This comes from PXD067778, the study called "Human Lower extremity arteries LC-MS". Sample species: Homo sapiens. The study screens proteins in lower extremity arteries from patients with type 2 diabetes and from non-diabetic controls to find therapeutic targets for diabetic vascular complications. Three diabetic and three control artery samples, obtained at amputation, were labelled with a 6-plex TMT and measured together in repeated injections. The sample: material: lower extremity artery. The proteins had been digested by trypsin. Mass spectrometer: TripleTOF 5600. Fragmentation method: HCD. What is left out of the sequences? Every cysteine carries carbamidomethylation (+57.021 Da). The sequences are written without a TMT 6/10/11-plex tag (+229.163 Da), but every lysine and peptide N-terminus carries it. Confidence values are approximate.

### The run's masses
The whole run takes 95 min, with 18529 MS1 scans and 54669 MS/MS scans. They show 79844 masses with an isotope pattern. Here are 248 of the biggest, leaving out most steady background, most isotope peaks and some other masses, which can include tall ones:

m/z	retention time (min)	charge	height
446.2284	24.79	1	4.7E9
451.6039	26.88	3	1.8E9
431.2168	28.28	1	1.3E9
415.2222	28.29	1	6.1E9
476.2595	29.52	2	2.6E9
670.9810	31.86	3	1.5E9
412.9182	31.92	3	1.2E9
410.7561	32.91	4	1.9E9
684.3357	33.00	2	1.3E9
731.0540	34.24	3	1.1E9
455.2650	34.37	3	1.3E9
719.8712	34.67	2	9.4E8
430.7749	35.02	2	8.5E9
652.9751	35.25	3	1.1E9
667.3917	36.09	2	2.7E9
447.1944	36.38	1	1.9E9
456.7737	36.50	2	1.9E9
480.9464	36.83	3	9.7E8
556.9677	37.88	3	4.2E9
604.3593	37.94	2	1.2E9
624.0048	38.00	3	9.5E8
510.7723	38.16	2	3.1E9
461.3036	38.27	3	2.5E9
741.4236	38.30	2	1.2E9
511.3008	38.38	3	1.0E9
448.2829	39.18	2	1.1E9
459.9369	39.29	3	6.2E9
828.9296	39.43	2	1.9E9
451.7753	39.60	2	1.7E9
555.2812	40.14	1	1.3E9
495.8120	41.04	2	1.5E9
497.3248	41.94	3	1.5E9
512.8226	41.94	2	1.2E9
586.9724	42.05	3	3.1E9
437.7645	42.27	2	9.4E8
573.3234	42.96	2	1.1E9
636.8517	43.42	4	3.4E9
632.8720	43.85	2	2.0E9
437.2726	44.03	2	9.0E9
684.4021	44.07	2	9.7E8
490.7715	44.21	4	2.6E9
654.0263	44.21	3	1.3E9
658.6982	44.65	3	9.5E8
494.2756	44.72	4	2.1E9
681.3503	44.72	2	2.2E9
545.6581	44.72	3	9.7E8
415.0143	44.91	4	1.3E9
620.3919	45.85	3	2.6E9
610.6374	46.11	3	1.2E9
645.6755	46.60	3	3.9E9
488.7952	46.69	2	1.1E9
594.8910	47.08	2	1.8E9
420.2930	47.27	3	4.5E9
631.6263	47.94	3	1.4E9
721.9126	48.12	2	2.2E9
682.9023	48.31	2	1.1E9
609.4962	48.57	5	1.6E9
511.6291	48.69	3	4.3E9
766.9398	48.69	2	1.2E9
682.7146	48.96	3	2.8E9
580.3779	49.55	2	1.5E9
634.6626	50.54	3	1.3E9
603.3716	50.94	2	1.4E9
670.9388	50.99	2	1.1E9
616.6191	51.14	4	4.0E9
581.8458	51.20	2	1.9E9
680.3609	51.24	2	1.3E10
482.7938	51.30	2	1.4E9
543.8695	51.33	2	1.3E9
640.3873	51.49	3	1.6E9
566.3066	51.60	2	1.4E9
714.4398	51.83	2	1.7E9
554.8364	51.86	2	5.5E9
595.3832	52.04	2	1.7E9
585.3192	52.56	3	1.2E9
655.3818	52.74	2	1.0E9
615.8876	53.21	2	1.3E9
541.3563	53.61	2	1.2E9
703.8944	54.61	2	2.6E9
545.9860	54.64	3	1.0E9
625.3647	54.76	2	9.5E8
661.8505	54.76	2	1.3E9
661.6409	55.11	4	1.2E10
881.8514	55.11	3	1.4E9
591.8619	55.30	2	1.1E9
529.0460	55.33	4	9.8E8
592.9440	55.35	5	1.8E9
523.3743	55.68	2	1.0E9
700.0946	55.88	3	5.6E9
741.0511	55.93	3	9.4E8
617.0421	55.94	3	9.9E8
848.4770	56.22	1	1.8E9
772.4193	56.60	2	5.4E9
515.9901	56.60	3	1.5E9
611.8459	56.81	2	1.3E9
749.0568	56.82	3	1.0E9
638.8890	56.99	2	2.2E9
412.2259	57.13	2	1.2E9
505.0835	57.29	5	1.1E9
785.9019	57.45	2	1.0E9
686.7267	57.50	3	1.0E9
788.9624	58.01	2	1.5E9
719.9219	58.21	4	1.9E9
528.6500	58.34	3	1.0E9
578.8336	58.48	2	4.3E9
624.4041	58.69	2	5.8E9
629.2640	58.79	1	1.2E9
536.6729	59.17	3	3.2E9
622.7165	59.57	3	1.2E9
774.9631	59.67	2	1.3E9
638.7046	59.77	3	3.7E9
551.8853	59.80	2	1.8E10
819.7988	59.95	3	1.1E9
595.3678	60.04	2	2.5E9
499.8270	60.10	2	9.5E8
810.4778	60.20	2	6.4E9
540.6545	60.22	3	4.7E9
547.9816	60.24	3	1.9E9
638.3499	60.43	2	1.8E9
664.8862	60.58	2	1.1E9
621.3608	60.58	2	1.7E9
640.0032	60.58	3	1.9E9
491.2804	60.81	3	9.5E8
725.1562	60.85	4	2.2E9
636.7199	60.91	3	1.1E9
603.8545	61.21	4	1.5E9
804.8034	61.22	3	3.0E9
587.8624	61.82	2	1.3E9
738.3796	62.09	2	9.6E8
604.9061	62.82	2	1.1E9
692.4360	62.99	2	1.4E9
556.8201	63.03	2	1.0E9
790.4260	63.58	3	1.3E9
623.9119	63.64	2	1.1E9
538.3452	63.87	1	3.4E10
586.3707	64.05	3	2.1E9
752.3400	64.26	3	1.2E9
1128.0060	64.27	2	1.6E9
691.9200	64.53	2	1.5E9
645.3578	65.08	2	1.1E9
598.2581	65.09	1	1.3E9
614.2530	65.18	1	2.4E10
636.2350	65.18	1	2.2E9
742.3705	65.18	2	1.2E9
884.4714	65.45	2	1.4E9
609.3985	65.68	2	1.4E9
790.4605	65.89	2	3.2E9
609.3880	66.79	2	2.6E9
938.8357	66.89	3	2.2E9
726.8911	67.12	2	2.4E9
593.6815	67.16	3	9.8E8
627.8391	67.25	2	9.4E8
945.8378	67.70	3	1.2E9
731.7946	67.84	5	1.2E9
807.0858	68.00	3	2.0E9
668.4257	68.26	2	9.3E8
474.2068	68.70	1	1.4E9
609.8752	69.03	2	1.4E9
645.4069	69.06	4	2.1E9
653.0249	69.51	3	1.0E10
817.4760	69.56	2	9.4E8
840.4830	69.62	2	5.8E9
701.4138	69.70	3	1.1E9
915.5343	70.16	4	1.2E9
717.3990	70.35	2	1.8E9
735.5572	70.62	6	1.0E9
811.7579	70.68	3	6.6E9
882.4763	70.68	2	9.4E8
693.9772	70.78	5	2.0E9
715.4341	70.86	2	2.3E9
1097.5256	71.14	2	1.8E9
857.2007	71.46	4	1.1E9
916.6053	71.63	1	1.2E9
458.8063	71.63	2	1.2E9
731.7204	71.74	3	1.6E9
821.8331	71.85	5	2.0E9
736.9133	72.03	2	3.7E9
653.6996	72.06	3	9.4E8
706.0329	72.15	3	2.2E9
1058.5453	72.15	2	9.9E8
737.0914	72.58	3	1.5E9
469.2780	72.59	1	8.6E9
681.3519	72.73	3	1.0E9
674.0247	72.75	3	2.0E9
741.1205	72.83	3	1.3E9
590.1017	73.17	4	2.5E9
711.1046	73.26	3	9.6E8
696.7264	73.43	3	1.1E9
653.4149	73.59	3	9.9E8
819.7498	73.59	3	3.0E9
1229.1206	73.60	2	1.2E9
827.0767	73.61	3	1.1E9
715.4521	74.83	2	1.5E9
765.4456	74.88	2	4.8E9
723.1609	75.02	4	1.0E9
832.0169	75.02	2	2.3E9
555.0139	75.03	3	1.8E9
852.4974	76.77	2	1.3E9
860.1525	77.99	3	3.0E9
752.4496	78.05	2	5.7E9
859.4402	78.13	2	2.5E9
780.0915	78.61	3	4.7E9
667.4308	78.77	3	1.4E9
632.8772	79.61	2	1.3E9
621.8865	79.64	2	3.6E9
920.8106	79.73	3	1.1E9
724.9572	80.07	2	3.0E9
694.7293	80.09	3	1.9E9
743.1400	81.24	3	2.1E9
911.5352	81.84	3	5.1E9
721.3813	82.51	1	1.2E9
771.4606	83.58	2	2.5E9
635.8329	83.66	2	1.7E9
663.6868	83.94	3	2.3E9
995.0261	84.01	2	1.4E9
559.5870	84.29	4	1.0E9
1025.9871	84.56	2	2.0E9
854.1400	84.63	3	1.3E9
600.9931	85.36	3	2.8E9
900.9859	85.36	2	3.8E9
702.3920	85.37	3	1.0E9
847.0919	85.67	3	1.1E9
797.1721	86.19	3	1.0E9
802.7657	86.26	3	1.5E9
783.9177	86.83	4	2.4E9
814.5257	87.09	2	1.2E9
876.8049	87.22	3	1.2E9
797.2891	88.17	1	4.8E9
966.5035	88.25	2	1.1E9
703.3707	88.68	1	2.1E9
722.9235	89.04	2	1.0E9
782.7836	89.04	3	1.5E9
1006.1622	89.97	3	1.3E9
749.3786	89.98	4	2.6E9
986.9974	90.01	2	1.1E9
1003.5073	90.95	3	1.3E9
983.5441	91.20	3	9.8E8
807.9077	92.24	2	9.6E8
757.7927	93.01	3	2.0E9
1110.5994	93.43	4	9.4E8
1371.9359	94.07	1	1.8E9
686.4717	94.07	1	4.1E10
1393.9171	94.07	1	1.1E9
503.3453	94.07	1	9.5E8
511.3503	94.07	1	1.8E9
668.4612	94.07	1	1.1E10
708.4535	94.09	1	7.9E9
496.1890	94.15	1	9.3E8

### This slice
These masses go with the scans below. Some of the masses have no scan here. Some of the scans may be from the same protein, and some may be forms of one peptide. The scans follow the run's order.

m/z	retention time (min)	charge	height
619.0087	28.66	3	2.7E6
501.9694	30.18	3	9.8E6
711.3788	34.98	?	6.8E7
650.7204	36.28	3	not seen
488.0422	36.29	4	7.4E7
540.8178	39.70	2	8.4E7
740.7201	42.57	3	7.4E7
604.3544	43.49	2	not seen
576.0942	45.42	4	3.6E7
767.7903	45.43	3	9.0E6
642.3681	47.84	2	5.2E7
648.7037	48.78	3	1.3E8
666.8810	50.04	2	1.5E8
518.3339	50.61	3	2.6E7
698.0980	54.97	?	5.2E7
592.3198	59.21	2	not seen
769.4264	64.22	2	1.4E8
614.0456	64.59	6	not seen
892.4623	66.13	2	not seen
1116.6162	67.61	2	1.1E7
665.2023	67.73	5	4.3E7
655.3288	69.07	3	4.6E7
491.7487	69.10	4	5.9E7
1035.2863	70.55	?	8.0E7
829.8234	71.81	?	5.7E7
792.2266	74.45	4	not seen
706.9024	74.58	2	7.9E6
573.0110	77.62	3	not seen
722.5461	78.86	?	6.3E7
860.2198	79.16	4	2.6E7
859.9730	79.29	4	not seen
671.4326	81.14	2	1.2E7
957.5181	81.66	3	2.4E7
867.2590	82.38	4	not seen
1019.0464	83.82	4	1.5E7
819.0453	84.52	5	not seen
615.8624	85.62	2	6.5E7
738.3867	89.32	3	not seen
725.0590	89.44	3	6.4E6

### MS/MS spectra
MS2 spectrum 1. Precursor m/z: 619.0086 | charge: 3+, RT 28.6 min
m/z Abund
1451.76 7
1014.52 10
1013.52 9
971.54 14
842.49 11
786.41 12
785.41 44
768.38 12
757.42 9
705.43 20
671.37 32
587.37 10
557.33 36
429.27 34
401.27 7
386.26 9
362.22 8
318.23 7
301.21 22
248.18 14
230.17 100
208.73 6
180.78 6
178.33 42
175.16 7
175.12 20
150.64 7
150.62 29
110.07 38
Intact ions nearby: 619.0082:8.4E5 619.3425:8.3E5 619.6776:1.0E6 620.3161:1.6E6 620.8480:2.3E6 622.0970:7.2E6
Fragment annotation: imm H (110.07); intact tag (230.17); b1 (301.21); a2 (401.27); b2 (429.27); b3 (557.33); b4 (671.37); y4 (705.43); a5 (757.42); b5-NH3 (768.38); b5 (785.41); y5 (842.49); y6 (971.54); b7 (1013.52); b7 iso1 (1014.52)
Putative peptide: AQQNNVEHKVET
Match confidence: 0.99
Next best: none

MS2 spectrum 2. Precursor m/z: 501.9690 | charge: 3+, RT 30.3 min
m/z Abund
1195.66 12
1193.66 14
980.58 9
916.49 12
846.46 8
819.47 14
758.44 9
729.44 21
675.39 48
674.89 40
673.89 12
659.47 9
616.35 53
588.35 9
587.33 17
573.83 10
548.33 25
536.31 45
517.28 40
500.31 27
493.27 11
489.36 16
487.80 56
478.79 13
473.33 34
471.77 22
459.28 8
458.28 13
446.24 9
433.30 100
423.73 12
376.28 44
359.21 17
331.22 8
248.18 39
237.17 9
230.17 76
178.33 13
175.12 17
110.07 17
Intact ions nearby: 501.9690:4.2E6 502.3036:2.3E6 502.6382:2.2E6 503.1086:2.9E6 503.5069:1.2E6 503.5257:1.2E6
Fragment annotation: intact tag (230.17); a1 (331.22); b1 (359.21); y1 (376.28); y2 (433.30); b2 (446.24); b7++ (478.79); b3 (517.28); b8++ (536.31); y3 (548.33); a4 (588.35); b4 (616.35); b5 (729.44); y5-NH3 (758.44)
Putative peptide: ESAVIARDGK
Match confidence: 0.99
Next best: none

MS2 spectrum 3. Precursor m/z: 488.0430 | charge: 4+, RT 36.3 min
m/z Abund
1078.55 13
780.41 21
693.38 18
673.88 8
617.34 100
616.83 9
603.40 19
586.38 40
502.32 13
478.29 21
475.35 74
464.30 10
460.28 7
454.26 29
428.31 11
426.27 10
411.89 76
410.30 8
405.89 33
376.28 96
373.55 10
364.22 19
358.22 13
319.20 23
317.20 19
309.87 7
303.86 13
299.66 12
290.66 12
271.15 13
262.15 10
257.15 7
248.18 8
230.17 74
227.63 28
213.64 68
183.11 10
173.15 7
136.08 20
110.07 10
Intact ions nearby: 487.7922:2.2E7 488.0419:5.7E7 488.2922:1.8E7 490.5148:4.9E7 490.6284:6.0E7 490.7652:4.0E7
Fragment annotation: imm H (110.07); imm Y (136.08); b2++ (227.63); intact tag (230.17); b3-H2O++ (262.15); b3++ (271.15); b4-H2O++ (290.66); b4++ (299.66); b1 (317.20); b5+++ (319.20); b6+++ (373.55); y1 (376.28); b7+++ (411.89); a2 (426.27); b2 (454.26); y2 (475.35); b5++ (478.29); internal-SGK (502.32); y3-NH3 (586.38); y3 (603.40); b7++ (617.34); b8++ (673.88); internal-GKYD (693.38)
Putative peptide: SHSGKYDLQVK
Match confidence: 0.99
Next best: none

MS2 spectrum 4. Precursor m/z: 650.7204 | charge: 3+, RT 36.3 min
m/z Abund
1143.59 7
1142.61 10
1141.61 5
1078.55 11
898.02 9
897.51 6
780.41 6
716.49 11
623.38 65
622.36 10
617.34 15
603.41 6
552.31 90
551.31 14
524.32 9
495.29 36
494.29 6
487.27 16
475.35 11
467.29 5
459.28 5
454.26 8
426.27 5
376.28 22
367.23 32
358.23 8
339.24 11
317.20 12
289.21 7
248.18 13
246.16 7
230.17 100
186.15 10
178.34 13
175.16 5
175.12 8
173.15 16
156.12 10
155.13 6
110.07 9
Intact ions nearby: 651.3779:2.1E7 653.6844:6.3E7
Fragment annotation: imm H (110.07); intact tag (230.17); a1 (289.21); b1 (317.20); y1 (376.28); a2 (426.27); b2 (454.26); y2 (475.35); b6-NH3++ (551.31); y3 (603.41); b7++ (617.34); y4 (716.49)
Putative peptide: SHSGKYDLQVK picked at isotope +1
Match confidence: 0.99
Next best: none

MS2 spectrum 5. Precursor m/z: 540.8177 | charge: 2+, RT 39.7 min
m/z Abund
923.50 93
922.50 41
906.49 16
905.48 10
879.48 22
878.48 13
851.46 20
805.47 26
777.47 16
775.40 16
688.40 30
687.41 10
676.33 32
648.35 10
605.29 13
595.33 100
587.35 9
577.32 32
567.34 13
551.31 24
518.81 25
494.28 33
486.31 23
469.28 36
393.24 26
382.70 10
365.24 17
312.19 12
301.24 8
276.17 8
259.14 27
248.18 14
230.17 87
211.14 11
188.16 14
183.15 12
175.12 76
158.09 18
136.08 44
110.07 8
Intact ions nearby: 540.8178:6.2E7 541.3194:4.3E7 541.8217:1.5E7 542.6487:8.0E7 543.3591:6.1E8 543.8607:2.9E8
Fragment annotation: imm Y (136.08); y1-NH3 (158.09); y1 (175.12); internal-PL-CO (183.15); internal-PL (211.14); intact tag (230.17); y2-NH3 (259.14); y2 (276.17); internal-TPL (312.19); a1 (365.24); b1 (393.24); y4-NH3 (469.28); y4 (486.31); b2 (494.28); a3 (567.34); b3-H2O (577.32); y5 (587.35); b3 (595.33); y6 (688.40); a5 (777.47); b5 (805.47)
Putative peptide: YTTPLTR
Match confidence: 0.99
Next best: none

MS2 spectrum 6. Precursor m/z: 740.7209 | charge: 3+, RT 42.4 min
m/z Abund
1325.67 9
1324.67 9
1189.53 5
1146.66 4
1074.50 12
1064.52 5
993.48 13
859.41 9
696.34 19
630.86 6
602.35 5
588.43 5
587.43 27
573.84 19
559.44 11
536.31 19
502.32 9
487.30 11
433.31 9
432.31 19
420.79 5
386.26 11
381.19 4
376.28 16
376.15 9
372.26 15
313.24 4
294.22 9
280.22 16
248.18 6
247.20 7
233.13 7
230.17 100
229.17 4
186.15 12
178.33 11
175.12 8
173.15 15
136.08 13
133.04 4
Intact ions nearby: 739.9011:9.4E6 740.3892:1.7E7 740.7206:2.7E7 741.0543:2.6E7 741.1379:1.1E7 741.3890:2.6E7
Fragment annotation: imm C(cam) (133.04); imm Y (136.08); intact tag (230.17); b1++ (294.22); internal-PYD (376.15); y1 (376.28); b3++ (386.26); y2 (536.31); a1 (559.44); b6++ (573.84); b1 (587.43); b7++ (602.35); b8++ (630.86); y3 (696.34); y4 (859.41); y7 (1074.50); b6 (1146.66); y8 (1189.53)
Putative peptide: KPSPYDGGTYCCK
Match confidence: 0.99
Next best: none

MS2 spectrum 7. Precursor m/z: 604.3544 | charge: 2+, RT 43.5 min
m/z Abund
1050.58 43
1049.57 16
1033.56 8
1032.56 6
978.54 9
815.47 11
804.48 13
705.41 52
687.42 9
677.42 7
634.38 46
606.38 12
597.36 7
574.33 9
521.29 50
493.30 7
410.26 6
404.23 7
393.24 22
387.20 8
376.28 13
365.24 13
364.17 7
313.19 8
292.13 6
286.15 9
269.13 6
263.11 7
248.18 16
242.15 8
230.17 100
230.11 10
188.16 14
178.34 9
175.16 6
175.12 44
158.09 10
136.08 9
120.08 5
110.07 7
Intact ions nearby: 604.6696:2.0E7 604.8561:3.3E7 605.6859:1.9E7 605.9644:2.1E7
Fragment annotation: imm Y (136.08); y1-NH3 (158.09); y1 (175.12); internal-TQ (230.11); intact tag (230.17); internal-QL (242.15); y2-NH3 (286.15); internal-QLA (313.19); a1 (365.24); y3-NH3 (387.20); b1 (393.24); y3 (404.23); a2 (493.30); b2 (521.29); y5 (574.33); a3 (606.38); b3 (634.38); a4 (677.42); y6 (687.42); b4 (705.41); b5 (804.48); y7 (815.47)
Putative peptide: YQLAVTQR
Match confidence: 0.99
Next best: none

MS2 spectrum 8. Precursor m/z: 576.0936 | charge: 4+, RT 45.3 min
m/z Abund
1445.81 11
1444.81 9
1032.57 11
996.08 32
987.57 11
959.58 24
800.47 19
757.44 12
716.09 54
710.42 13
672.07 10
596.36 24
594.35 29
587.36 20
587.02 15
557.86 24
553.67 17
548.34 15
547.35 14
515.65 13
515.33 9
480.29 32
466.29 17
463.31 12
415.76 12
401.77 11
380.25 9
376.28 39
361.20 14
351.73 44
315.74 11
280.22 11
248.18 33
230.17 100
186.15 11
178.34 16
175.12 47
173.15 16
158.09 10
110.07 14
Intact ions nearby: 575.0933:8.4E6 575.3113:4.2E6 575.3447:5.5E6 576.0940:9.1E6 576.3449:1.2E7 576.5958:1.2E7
Fragment annotation: y1-NH3 (158.09); y1 (175.12); intact tag (230.17); b2++ (351.73); b3++ (380.25); b4++ (415.76); b5++ (480.29); y4 (515.33); b8+++ (515.65); b9+++ (553.67); y7++ (557.86); b7++ (594.35); b10+++ (596.36); b12+++ (672.07); y6 (757.44); y12++ (800.47); b5 (959.58)
Putative peptide: KDGAEIDKNQINIR
Match confidence: 0.99
Next best: none

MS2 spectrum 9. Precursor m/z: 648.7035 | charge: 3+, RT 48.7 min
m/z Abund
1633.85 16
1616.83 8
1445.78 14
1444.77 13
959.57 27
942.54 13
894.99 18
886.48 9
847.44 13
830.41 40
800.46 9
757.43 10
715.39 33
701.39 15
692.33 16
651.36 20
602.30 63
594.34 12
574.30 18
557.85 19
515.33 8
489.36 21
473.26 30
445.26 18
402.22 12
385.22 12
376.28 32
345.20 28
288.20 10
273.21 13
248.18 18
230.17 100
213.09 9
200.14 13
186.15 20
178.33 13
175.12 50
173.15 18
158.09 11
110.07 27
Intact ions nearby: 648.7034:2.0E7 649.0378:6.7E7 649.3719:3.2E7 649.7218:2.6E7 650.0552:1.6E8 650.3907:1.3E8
Against scan 8, this peptide measures about 357.26 Da lighter. Shared peaks include that scan's y1, y4, y6, y7++ and y12++.
Fragment annotation: y1-NH3 (158.09); y1 (175.12); intact tag (230.17); y2 (288.20); b1 (345.20); y3-NH3 (385.22); b2 (402.22); a3 (445.26); b3 (473.26); y4 (515.33); y7++ (557.85); a4 (574.30); b7++ (594.34); b4 (602.30); b8++ (651.36); b5 (715.39); y6 (757.43); y12++ (800.46); b6 (830.41)
Putative peptide: DGAEIDKNQINIR
Match confidence: 0.99
Next best: none

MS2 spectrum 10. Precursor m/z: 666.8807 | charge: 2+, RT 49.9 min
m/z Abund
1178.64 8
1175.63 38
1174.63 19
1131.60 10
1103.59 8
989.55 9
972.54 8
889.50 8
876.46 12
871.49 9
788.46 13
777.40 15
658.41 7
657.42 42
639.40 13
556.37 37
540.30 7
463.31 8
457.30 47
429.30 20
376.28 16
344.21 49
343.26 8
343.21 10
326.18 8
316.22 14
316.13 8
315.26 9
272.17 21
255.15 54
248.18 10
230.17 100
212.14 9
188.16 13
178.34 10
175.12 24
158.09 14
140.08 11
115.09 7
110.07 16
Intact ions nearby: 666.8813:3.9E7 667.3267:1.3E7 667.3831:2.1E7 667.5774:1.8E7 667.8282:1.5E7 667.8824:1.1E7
Fragment annotation: y1-NH3 (158.09); y1 (175.12); intact tag (230.17); y2-NH3 (255.15); y2 (272.17); a1 (316.22); y3-NH3 (326.18); y3 (343.21); b1 (344.21); a2 (429.30); b2 (457.30); b3 (556.37); b4-H2O (639.40); b4 (657.42); y7 (777.40); b5 (788.46); b6-H2O (871.49); y8 (876.46); b6 (889.50); b7-H2O (972.54); y9 (989.55)
Putative peptide: NLVTMTTAPR
Match confidence: 0.99
Next best: none

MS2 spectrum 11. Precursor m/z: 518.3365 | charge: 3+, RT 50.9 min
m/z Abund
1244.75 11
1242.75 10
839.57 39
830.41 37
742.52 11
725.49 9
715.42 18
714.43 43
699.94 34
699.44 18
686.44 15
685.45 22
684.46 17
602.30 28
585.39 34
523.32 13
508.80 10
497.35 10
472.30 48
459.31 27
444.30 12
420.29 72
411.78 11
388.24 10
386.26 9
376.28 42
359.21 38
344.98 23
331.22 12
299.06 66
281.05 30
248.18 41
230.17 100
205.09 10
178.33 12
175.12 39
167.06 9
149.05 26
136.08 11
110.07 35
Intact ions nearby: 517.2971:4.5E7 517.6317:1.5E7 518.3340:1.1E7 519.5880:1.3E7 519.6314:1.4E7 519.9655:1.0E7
Fragment annotation: y1 (175.12); intact tag (230.17); a1 (331.22); b1 (359.21); y5-NH3++ (411.78); y5++ (420.29); a2 (444.30); b2 (472.30); b3 (585.39); b4 (714.43); y4-NH3 (725.49); y4 (742.52); y5 (839.57)
Putative peptide: EIIEPPKIR
Match confidence: 0.90
Next best: none

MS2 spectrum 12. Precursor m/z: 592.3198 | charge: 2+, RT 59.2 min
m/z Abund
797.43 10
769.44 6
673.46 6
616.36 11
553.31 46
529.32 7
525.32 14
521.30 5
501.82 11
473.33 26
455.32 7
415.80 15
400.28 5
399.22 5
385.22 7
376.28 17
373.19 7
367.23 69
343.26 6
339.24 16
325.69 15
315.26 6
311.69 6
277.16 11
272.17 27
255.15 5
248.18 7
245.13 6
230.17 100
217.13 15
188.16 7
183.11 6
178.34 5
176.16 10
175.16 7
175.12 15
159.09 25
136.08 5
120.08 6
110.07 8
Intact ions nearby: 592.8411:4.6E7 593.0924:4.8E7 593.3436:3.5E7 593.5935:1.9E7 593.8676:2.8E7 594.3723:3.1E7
Fragment annotation: imm F (120.08); imm Y (136.08); y1 (175.12); intact tag (230.17); y2-NH3 (255.15); y2 (272.17); a1 (315.26); b1 (343.26); b4-H2O (616.36); b5 (797.43)
Putative peptide: IFGSYDPR
Match confidence: 0.98
Next best: none

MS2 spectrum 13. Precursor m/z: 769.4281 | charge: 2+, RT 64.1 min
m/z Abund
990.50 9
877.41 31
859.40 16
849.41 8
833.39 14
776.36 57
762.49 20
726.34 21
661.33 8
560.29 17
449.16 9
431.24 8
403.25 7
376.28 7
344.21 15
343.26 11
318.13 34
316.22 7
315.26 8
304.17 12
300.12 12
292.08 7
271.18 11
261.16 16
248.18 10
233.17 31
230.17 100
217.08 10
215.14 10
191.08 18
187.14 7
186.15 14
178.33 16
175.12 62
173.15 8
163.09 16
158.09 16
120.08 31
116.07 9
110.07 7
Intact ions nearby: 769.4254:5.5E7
Fragment annotation: imm F (120.08); y1-NH3 (158.09); y1 (175.12); internal-TI-CO (187.14); internal-TI (215.14); internal-SE (217.08); intact tag (230.17); internal-IF-CO (233.17); internal-IF (261.16); y2-NH3 (271.18); a1 (316.22); b1 (344.21); a2 (403.25); b2 (431.24); b3 (560.29); b4 (661.33); y6 (762.49); b5 (776.36); a6 (849.41); b6-H2O (859.40); b6 (877.41); b7 (990.50)
Putative peptide: NSETDTIIFIR
Match confidence: 0.99
Next best: none

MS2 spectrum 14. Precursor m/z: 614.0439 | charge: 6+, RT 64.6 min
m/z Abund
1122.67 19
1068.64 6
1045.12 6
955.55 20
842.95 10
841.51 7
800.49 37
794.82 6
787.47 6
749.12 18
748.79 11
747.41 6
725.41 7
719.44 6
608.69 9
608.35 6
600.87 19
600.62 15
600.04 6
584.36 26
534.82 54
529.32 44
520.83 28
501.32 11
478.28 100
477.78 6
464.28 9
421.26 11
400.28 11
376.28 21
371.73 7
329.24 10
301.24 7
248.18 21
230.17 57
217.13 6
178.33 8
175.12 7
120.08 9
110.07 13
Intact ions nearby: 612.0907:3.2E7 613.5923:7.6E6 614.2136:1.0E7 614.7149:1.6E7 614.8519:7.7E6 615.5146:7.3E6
Fragment annotation: imm F (120.08); intact tag (230.17); b5++ (371.73); y1 (376.28); b6++ (421.26); b7++ (478.28); b8++ (534.82); b9++ (584.36); b5-NH3 (725.41); y14+++ (800.49); b6 (841.51); b7 (955.55); b8 (1068.64)
Putative peptide: RVGEAVNLVIPFQGKPRPELTWKK
Match confidence: 0.90
Next best: none

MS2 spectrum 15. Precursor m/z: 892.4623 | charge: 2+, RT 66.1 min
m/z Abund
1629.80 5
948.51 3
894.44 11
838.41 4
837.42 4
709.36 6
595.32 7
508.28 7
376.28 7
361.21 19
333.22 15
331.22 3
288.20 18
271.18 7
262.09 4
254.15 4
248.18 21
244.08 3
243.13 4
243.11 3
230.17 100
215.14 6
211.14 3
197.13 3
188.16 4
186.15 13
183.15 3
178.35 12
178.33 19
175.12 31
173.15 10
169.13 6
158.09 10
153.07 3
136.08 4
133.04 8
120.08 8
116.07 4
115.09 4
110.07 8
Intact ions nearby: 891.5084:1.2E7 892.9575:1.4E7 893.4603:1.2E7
Fragment annotation: imm F (120.08); imm C(cam) (133.04); y1-NH3 (158.09); y1 (175.12); intact tag (230.17); y2-NH3 (271.18); y2 (288.20); a1 (333.22); b1 (361.21); b2 (508.28); b3 (595.32); b4 (709.36); b5 (837.42); b6 (894.44)
Putative peptide: MFSNQGVCTLEIR
Match confidence: 0.90
Next best: none

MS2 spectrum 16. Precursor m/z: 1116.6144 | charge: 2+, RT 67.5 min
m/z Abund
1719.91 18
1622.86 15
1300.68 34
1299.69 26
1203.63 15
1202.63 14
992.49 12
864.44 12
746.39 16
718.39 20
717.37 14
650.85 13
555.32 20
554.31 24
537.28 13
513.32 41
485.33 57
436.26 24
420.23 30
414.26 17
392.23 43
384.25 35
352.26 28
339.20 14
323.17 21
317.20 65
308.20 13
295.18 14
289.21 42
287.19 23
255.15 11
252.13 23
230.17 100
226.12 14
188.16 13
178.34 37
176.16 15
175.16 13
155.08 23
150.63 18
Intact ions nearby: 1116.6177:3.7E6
Fragment annotation: internal-GPA (226.12); intact tag (230.17); internal-PPG (252.13); y2-NH3 (255.15); a1 (289.21); internal-PPL (308.20); b1 (317.20); internal-PGPA (323.17); internal-PLQ (339.20); b2 (414.26); internal-PPGPA (420.23); internal-PPLQ (436.26); a3 (485.33); b3 (513.32); y5-NH3 (537.28); y5 (554.31); y6 (717.37); internal-PPLQFY (746.39); y7 (864.44); y10 (1202.63); y10 iso1 (1203.63); y11 (1299.69); y11 iso1 (1300.68)
Putative peptide: SPVPPGPAPPLQFYPQGPR picked at isotope +1
Match confidence: 0.85
Next best: none

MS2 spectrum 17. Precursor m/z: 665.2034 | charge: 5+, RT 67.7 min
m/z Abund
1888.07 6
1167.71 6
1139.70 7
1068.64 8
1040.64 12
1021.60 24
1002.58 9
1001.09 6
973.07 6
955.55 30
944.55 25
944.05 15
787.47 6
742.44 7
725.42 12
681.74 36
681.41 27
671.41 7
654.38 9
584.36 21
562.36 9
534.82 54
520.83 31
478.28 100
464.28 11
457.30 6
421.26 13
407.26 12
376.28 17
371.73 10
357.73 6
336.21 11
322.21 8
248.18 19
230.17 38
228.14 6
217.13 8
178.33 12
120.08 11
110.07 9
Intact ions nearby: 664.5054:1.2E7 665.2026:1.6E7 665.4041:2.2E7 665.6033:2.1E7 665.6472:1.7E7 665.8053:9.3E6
Against scan 14, the neutral mass is about 357.24 Da lighter. Recurring here: scan 14's b5++, b6++, b7, b7++, b8, b8++, b9++ and y1. Moved by the same mass, divided by the ion's charge: that scan's y14+++ to 681.41 (y13+++ here).
Fragment annotation: imm F (120.08); internal-NL (228.14); intact tag (230.17); b4++ (336.21); b5++ (371.73); y1 (376.28); b6++ (421.26); b7++ (478.28); b8++ (534.82); y2 (562.36); b9++ (584.36); b4-NH3 (654.38); b4 (671.41); y13+++ (681.41); y13+++ iso1 (681.74); b5-NH3 (725.42); b5 (742.44); internal-PFQGK (787.47); b7 (955.55); y12++ (973.07); y6 (1002.58); y13++ (1021.60); a8 (1040.64); b8 (1068.64); b9 (1167.71)
Putative peptide: RVGEAVNLVIPFQGKPRPELTWK
Match confidence: 0.99
Next best: none

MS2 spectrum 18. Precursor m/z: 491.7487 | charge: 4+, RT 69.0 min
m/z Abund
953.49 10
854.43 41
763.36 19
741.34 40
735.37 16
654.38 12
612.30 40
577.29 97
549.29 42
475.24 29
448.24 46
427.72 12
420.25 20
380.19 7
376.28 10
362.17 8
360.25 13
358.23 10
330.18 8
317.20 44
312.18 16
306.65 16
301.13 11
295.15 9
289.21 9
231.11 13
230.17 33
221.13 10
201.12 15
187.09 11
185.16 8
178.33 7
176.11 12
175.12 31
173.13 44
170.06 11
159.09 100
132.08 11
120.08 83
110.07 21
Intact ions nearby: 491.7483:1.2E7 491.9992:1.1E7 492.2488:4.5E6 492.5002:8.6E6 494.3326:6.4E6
Fragment annotation: imm H (110.07); imm F (120.08); imm W (159.09); internal-TV-CO (173.13); y1 (175.12); internal-TV (201.12); intact tag (230.17); a1 (289.21); y2-NH3 (295.15); internal-HY (301.13); y4++ (306.65); y2 (312.18); b1 (317.20); y5-H2O++ (362.17); internal-IEH (380.19); a2 (420.25); y6++ (427.72); b2 (448.24); y3 (475.24); a3 (549.29); b3 (577.29); y4 (612.30); a4 (735.37); y5 (741.34); b4 (763.36); y6 (854.43); y7 (953.49)
Putative peptide: SMEWFTVIEHYHR
Match confidence: 0.99
Next best: none

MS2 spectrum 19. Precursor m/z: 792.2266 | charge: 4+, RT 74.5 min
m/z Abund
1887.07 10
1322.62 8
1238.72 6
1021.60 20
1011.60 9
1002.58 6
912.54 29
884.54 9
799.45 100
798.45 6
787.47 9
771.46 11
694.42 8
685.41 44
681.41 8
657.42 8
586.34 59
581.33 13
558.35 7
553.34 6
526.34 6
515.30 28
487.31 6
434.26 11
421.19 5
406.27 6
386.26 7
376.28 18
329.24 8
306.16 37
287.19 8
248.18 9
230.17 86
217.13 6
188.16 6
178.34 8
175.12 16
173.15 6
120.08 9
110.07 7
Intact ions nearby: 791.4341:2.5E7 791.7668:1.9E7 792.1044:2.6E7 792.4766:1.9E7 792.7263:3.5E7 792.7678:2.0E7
Against scan 17, this peptide measures about 156.10 Da lighter. Recurring here: that scan's y1, y6, y13++ and y13+++. Shifted by that mass: scan 17's b4 to 515.30 (b3 here), b5 to 586.34 (b4 here), b7 to 799.45 (b6 here), b8 to 912.54 (b7 here), b9 to 1011.60 (b8 here).
Fragment annotation: imm F (120.08); intact tag (230.17); b1 (329.24); y1 (376.28); b2 (386.26); a3 (487.31); b3 (515.30); a4 (558.35); b4 (586.34); a5 (657.42); y13+++ (681.41); b5 (685.41); a6 (771.46); internal-PFQGK (787.47); b6 (799.45); y19+++ (884.54); b7 (912.54); y6 (1002.58); b8 (1011.60); y13++ (1021.60); y8-NH3 (1238.72)
Putative peptide: VGEAVNLVIPFQGKPRPELTWK
Match confidence: 0.99
Next best: none

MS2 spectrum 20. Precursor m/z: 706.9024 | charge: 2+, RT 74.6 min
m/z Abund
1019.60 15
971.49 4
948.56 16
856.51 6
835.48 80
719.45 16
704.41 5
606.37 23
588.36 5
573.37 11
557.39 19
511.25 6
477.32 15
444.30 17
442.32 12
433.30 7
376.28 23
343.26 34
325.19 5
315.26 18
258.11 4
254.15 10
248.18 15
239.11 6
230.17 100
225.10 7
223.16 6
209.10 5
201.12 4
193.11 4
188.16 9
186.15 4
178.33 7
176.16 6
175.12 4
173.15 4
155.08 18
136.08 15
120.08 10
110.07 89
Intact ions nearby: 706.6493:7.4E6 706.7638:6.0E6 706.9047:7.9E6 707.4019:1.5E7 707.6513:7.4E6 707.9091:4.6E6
Fragment annotation: imm F (120.08); intact tag (230.17); a1 (315.26); b1 (343.26); y1 (376.28); y2 (433.30); b2 (442.32); b3 (573.37); b4 (704.41); y6 (971.49)
Putative peptide: LVMMFEGK
Match confidence: 0.90
Next best: none
Likely interfering peptide: LTLYDIAHTPGVAADLSHIETK/4 at m/z 706.65, with b2 (444.30); y2 (477.32); b3 (557.39); y3 (606.37); y4 (719.45); b5 (835.48); y5 (856.51); b6 (948.56); b7 (1019.60)

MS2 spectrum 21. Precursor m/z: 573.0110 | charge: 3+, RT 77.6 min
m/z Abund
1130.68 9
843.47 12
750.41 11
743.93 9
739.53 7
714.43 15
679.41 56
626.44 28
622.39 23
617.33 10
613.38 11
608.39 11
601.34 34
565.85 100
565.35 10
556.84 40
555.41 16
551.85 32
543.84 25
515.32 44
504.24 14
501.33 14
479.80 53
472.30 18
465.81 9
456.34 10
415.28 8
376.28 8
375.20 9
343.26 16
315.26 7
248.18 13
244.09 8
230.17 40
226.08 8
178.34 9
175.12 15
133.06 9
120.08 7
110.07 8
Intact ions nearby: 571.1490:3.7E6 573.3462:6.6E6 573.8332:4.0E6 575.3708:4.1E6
Fragment annotation: internal-NE-H2O (226.08); intact tag (230.17); internal-NE (244.09); b3++ (415.28); b4++ (479.80); b5++ (515.32); b6-H2O++ (556.84); b6++ (565.85); b7-H2O++ (613.38); b7++ (622.39); b8++ (679.41); b9++ (743.93); b6 (1130.68)
Putative peptide: EKLEATINELV
Match confidence: 0.98
Next best: none

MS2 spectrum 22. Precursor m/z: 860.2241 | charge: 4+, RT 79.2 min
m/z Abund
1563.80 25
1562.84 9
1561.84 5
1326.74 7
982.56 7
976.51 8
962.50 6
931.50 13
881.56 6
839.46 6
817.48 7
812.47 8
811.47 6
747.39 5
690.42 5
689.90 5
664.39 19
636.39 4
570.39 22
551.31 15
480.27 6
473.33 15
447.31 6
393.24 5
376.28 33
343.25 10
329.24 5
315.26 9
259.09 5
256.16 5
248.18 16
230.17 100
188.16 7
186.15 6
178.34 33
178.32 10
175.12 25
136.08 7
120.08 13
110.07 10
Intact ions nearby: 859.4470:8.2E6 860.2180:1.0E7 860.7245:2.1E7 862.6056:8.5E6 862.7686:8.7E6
Fragment annotation: imm F (120.08); intact tag (230.17); a1 (315.26); b1 (343.25); y1 (376.28); y2 (473.33); y3 (570.39); b12++ (689.90); b15++ (839.46); b17++ (976.51)
Putative peptide: LGPGLVDAAQARPSDNCVFSVELQLPPK picked at isotope +1
Match confidence: 0.90
Next best: none

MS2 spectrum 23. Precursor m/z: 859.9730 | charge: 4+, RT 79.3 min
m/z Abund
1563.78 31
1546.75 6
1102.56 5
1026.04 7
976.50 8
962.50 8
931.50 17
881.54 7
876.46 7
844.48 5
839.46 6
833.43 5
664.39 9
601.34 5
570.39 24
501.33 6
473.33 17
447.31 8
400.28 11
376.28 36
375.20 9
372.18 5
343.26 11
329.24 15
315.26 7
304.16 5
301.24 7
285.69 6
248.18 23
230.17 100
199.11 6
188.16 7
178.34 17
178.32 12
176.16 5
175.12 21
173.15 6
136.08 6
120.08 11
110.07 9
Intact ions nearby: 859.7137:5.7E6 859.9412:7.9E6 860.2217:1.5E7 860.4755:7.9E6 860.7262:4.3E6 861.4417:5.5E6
Fragment annotation: imm F (120.08); intact tag (230.17); y3++ (285.69); a1 (315.26); b1 (343.26); y1 (376.28); b2 (400.28); y2 (473.33); y3 (570.39); b15++ (839.46); b7 (881.54); b17++ (976.50); b18++ (1026.04)
Putative peptide: LGPGLVDAAQARPSDNCVFSVELQLPPK
Match confidence: 0.90
Next best: none

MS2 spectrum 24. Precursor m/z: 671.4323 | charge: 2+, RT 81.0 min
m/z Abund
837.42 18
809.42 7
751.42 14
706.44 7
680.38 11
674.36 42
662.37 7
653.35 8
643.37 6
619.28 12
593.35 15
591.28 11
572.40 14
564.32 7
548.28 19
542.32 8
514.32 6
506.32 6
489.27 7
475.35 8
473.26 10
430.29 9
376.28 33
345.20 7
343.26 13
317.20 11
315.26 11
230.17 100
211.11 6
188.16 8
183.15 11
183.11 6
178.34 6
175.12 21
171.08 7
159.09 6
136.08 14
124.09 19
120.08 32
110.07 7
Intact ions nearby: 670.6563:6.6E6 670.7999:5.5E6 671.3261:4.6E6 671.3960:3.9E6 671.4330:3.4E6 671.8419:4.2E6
Fragment annotation: imm F (120.08); imm Y (136.08); intact tag (230.17); a1 (315.26); b1 (343.26); y1 (376.28); b2 (506.32); b3 (593.35); b4 (706.44)
Putative peptide: LYSLFLK
Match confidence: 0.95
Next best: none

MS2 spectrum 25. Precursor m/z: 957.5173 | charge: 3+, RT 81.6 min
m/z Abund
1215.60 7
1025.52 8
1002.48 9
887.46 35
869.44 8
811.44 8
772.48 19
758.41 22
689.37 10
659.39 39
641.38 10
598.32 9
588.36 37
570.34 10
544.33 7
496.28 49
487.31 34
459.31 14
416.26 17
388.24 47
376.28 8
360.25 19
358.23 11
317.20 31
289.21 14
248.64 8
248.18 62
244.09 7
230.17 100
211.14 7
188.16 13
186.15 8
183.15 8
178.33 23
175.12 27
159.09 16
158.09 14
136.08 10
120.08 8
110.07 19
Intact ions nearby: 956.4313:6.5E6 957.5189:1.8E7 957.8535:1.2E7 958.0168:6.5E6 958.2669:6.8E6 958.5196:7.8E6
Fragment annotation: imm H (110.07); imm Y (136.08); y1-NH3 (158.09); y1 (175.12); intact tag (230.17); y5-H2O (641.38); y5 (659.39); y6 (772.48); b5 (869.44)
Putative peptide: HPQYNQRTIQN[+0.9840]DIM[+15.9949]LLQLSRR
Match confidence: 0.20
Next best: HPQYNQRTIQNDIM[+15.9949]LLQLSRR picked at isotope +1 (0.10); HPQYNQRTIQ[+0.9840]NDIM[+15.9949]LLQLSRR (0.10); HPQYNQ[+0.9840]RTIQNDIM[+15.9949]LLQLSRR (0.10)

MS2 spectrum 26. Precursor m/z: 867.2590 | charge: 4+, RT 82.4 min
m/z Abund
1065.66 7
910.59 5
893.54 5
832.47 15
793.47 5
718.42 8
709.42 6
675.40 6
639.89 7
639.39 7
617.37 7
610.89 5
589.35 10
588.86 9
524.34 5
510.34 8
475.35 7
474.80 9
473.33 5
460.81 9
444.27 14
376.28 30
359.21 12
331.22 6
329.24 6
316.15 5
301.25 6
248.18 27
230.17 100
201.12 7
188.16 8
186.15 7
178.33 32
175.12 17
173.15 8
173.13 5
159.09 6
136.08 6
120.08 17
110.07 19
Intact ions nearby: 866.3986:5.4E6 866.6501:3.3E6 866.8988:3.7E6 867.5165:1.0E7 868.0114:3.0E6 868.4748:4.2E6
Fragment annotation: imm F (120.08); intact tag (230.17); a1 (301.25); internal-SID (316.15); b1 (329.24); y1 (376.28); b2 (444.27); b4++ (474.80); y2 (475.35); b5++ (524.34); b6++ (588.86); b6++ iso1 (589.35); y9++ (610.89); b7++ (639.39); b7++ iso1 (639.89); b9-H2O++ (709.42); b9++ (718.42); b11++ (832.47); y14-NH3++ (893.54); y6 (910.59)
Putative peptide: VDKFVETASIDIQIIDRPGPPQIVK
Match confidence: 0.90
Next best: none

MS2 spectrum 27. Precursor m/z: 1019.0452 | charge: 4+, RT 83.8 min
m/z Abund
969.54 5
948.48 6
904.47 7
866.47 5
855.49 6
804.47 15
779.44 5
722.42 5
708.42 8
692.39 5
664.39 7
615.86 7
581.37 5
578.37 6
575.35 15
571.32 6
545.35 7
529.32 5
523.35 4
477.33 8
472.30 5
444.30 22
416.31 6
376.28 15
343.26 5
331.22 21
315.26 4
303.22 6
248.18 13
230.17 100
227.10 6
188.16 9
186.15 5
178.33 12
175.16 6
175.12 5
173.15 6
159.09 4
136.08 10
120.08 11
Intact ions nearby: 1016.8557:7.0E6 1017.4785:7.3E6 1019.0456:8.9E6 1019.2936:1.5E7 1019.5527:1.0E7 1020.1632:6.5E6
Fragment annotation: imm F (120.08); imm Y (136.08); imm W (159.09); intact tag (230.17); a1 (303.22); b1 (331.22); y1 (376.28); a2 (416.31); b2 (444.30); y2 (477.33); b3 (575.35); y3 (578.37); y6++ (581.37); b4 (722.42); b5 (779.44); y5 (804.47); b6 (866.47)
Putative peptide: TLMFGSYLDDEKNWGLSFYADKPETTK
Match confidence: 0.90
Next best: none

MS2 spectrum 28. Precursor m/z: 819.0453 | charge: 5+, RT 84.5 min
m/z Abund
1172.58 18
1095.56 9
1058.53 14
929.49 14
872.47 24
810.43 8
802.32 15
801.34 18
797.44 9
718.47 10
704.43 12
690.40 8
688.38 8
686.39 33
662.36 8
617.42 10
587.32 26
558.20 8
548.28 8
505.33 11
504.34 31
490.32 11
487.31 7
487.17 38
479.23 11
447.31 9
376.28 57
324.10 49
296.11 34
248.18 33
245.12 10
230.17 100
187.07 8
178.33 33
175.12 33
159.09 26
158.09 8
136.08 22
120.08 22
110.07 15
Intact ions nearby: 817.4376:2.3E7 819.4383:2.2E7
Fragment annotation: imm Y (136.08); imm W (159.09); intact tag (230.17); y1 (376.28); y2-NH3 (487.31); y2 (504.34); b3 (587.32); y3 (617.42); b4 (686.39); y4 (718.47); b5 (872.47); b6 (929.49); b7 (1058.53); b8 (1172.58)
Putative peptide: IEDVWGENVALTWTPPKDDGNAAITGYTIQK picked at isotope +1
Match confidence: 0.85
Next best: none

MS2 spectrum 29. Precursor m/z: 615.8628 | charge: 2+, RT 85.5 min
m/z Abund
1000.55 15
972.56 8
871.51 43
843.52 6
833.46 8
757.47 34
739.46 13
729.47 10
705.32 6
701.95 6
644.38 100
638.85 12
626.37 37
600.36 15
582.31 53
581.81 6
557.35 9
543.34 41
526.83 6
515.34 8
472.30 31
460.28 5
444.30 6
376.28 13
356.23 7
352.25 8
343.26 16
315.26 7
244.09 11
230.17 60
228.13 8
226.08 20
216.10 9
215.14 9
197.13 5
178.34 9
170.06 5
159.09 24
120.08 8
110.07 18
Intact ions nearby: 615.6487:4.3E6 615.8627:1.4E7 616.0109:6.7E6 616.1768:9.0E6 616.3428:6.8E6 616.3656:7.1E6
Fragment annotation: internal-TI-H2O (197.13); internal-TI (215.14); internal-NE-CO (216.10); internal-NE-H2O (226.08); internal-IN (228.13); intact tag (230.17); internal-NE (244.09); a1 (315.26); b1 (343.26); a2 (444.30); b2 (472.30); a3 (515.34); b3 (543.34); b4-H2O (626.37); b4 (644.38); a5 (729.47); b5-H2O (739.46); b5 (757.47); a6 (843.52); b6 (871.51); a7 (972.56); b7 (1000.55)
Putative peptide: LEATINELV
Match confidence: 0.99
Next best: none

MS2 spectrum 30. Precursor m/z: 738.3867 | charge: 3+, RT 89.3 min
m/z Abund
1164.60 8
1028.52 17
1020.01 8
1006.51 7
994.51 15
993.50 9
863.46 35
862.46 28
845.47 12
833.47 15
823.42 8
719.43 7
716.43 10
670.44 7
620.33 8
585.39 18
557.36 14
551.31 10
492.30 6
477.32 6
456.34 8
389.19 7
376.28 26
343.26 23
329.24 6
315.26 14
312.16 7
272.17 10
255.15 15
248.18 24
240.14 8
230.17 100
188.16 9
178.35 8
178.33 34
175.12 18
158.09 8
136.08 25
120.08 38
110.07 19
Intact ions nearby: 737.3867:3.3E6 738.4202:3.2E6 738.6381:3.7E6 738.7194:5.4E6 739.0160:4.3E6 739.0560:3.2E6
Fragment annotation: imm F (120.08); y1-NH3 (158.09); y1 (175.12); intact tag (230.17); y2-NH3 (255.15); y2 (272.17); a1 (315.26); b1 (343.26); b2 (456.34); b3 (585.39); b4 (716.43); b5 (845.47)
Putative peptide: LLEMEEQAAFLVGSATPR + a sodium ion in place of a proton (+21.982 Da) (site open)
Match confidence: 0.40
Next best: none

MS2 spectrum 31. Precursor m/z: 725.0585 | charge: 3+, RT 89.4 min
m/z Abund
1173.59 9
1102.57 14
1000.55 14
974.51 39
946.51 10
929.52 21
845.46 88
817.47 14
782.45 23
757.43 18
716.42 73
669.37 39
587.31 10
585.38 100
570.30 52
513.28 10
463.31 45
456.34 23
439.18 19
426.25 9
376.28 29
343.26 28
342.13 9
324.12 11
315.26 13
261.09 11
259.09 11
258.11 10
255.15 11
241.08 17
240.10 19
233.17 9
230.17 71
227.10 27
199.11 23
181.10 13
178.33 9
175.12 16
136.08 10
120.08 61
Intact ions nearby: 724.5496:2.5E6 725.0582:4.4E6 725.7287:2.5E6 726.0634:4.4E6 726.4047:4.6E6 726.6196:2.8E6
Fragment annotation: imm F (120.08); y1 (175.12); internal-T[-18.0106]P (181.10); intact tag (230.17); internal-EQ-H2O (240.10); internal-EE-H2O (241.08); y2-NH3 (255.15); internal-EQ (258.11); internal-EE (259.09); internal-EM (261.09); a1 (315.26); b1 (343.26); y4 (426.25); b2 (456.34); y5 (513.28); y6 (570.30); b3 (585.38); y7 (669.37); b4 (716.42); y8 (782.45); a5 (817.47); b5 (845.46); y9 (929.52); a6 (946.51); b6 (974.51); y10 (1000.55); b7 (1102.57); b8 (1173.59)
Putative peptide: LLEMEEQAAFLVGSAT[-18.0106]PR
Match confidence: 0.75
Next best: LLEMEEQAAFLVGS[-18.0106]ATPR (0.15)

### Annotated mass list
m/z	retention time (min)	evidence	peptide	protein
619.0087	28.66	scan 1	AQQNNVEHKVET	RPS7
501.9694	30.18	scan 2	ESAVIARDGK	MYBPC1
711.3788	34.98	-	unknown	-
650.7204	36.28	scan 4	SHSGKYDLQVK picked at isotope +1	MYBPC1
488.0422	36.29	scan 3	SHSGKYDLQVK	MYBPC1
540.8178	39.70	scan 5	YTTPLTR	AOC3
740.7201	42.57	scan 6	KPSPYDGGTYCCK	MYBPC1
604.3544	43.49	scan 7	YQLAVTQR	AOC3
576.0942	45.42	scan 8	KDGAEIDKNQINIR	MYBPC1
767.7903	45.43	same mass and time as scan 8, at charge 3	KDGAEIDKNQINIR	MYBPC1
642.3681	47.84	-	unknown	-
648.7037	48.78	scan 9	DGAEIDKNQINIR	MYBPC1
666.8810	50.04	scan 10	NLVTMTTAPR	AOC3
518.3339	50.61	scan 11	EIIEPPKIR	MYBPC1
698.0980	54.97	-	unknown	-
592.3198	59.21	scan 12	IFGSYDPR	CTSG
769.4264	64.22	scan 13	NSETDTIIFIR	MYBPC1
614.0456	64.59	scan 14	RVGEAVNLVIPFQGKPRPELTWKK	MYBPC1
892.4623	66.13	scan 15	MFSNQGVCTLEIR	MYBPC1
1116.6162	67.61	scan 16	SPVPPGPAPPLQFYPQGPR picked at isotope +1	AOC3
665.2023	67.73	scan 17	RVGEAVNLVIPFQGKPRPELTWK	MYBPC1
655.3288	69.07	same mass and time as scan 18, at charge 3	SMEWFTVIEHYHR	MYBPC1
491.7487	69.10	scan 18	SMEWFTVIEHYHR	MYBPC1
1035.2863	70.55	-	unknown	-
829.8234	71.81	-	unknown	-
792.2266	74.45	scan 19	VGEAVNLVIPFQGKPRPELTWK	MYBPC1
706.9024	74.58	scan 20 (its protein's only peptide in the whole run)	LVMMFEGK	AIF1L (rests on one peptide)
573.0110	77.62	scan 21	EKLEATINELV	TXN
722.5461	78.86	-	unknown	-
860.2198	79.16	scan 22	LGPGLVDAAQARPSDNCVFSVELQLPPK picked at isotope +1	AOC3
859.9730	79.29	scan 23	LGPGLVDAAQARPSDNCVFSVELQLPPK	AOC3
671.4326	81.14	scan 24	LYSLFLK	SUCLA2 (or a close relative)
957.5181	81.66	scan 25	HPQYNQRTIQN[+0.9840]DIM[+15.9949]LLQLSRR (only a guess)	CTSG, if the peptide is right
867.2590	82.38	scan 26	VDKFVETASIDIQIIDRPGPPQIVK	MYBPC1
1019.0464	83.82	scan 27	TLMFGSYLDDEKNWGLSFYADKPETTK	ORM2
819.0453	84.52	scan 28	IEDVWGENVALTWTPPKDDGNAAITGYTIQK picked at isotope +1	MYBPC1
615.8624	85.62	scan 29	LEATINELV	TXN
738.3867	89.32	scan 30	LLEMEEQAAFLVGSATPR + a sodium ion in place of a proton (+21.982 Da) (site open) (only a guess)	AOC3, if the peptide is right
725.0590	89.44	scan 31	LLEMEEQAAFLVGSAT[-18.0106]PR (site uncertain)	AOC3

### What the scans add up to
- Scans 2, 3, 4, 6, 8, 9, 11, 13, 14, 15, 17, 18, 19, 26 and 28: 14 peptides of Myosin-binding protein C, slow-type (MYBPC1, Q00872). These scans cover residues 832-840, 852-899, 904-970, 975-987, 1022-1031 and 1095-1120 of its 1141 residues.
- Scans 5, 7, 10, 16, 22, 23 and 31: 6 peptides of Amine oxidase [copper-containing] 3 (AOC3, Q16853). These scans cover residues 79-106, 207-216, 304-322, 394-400, 568-585 and 630-637 of its 763 residues. Scan 30 may belong here too.
- Scans 21 and 29: 2 peptides of Thioredoxin (TXN, P10599). These scans cover residues 95-105 of its 105 residues.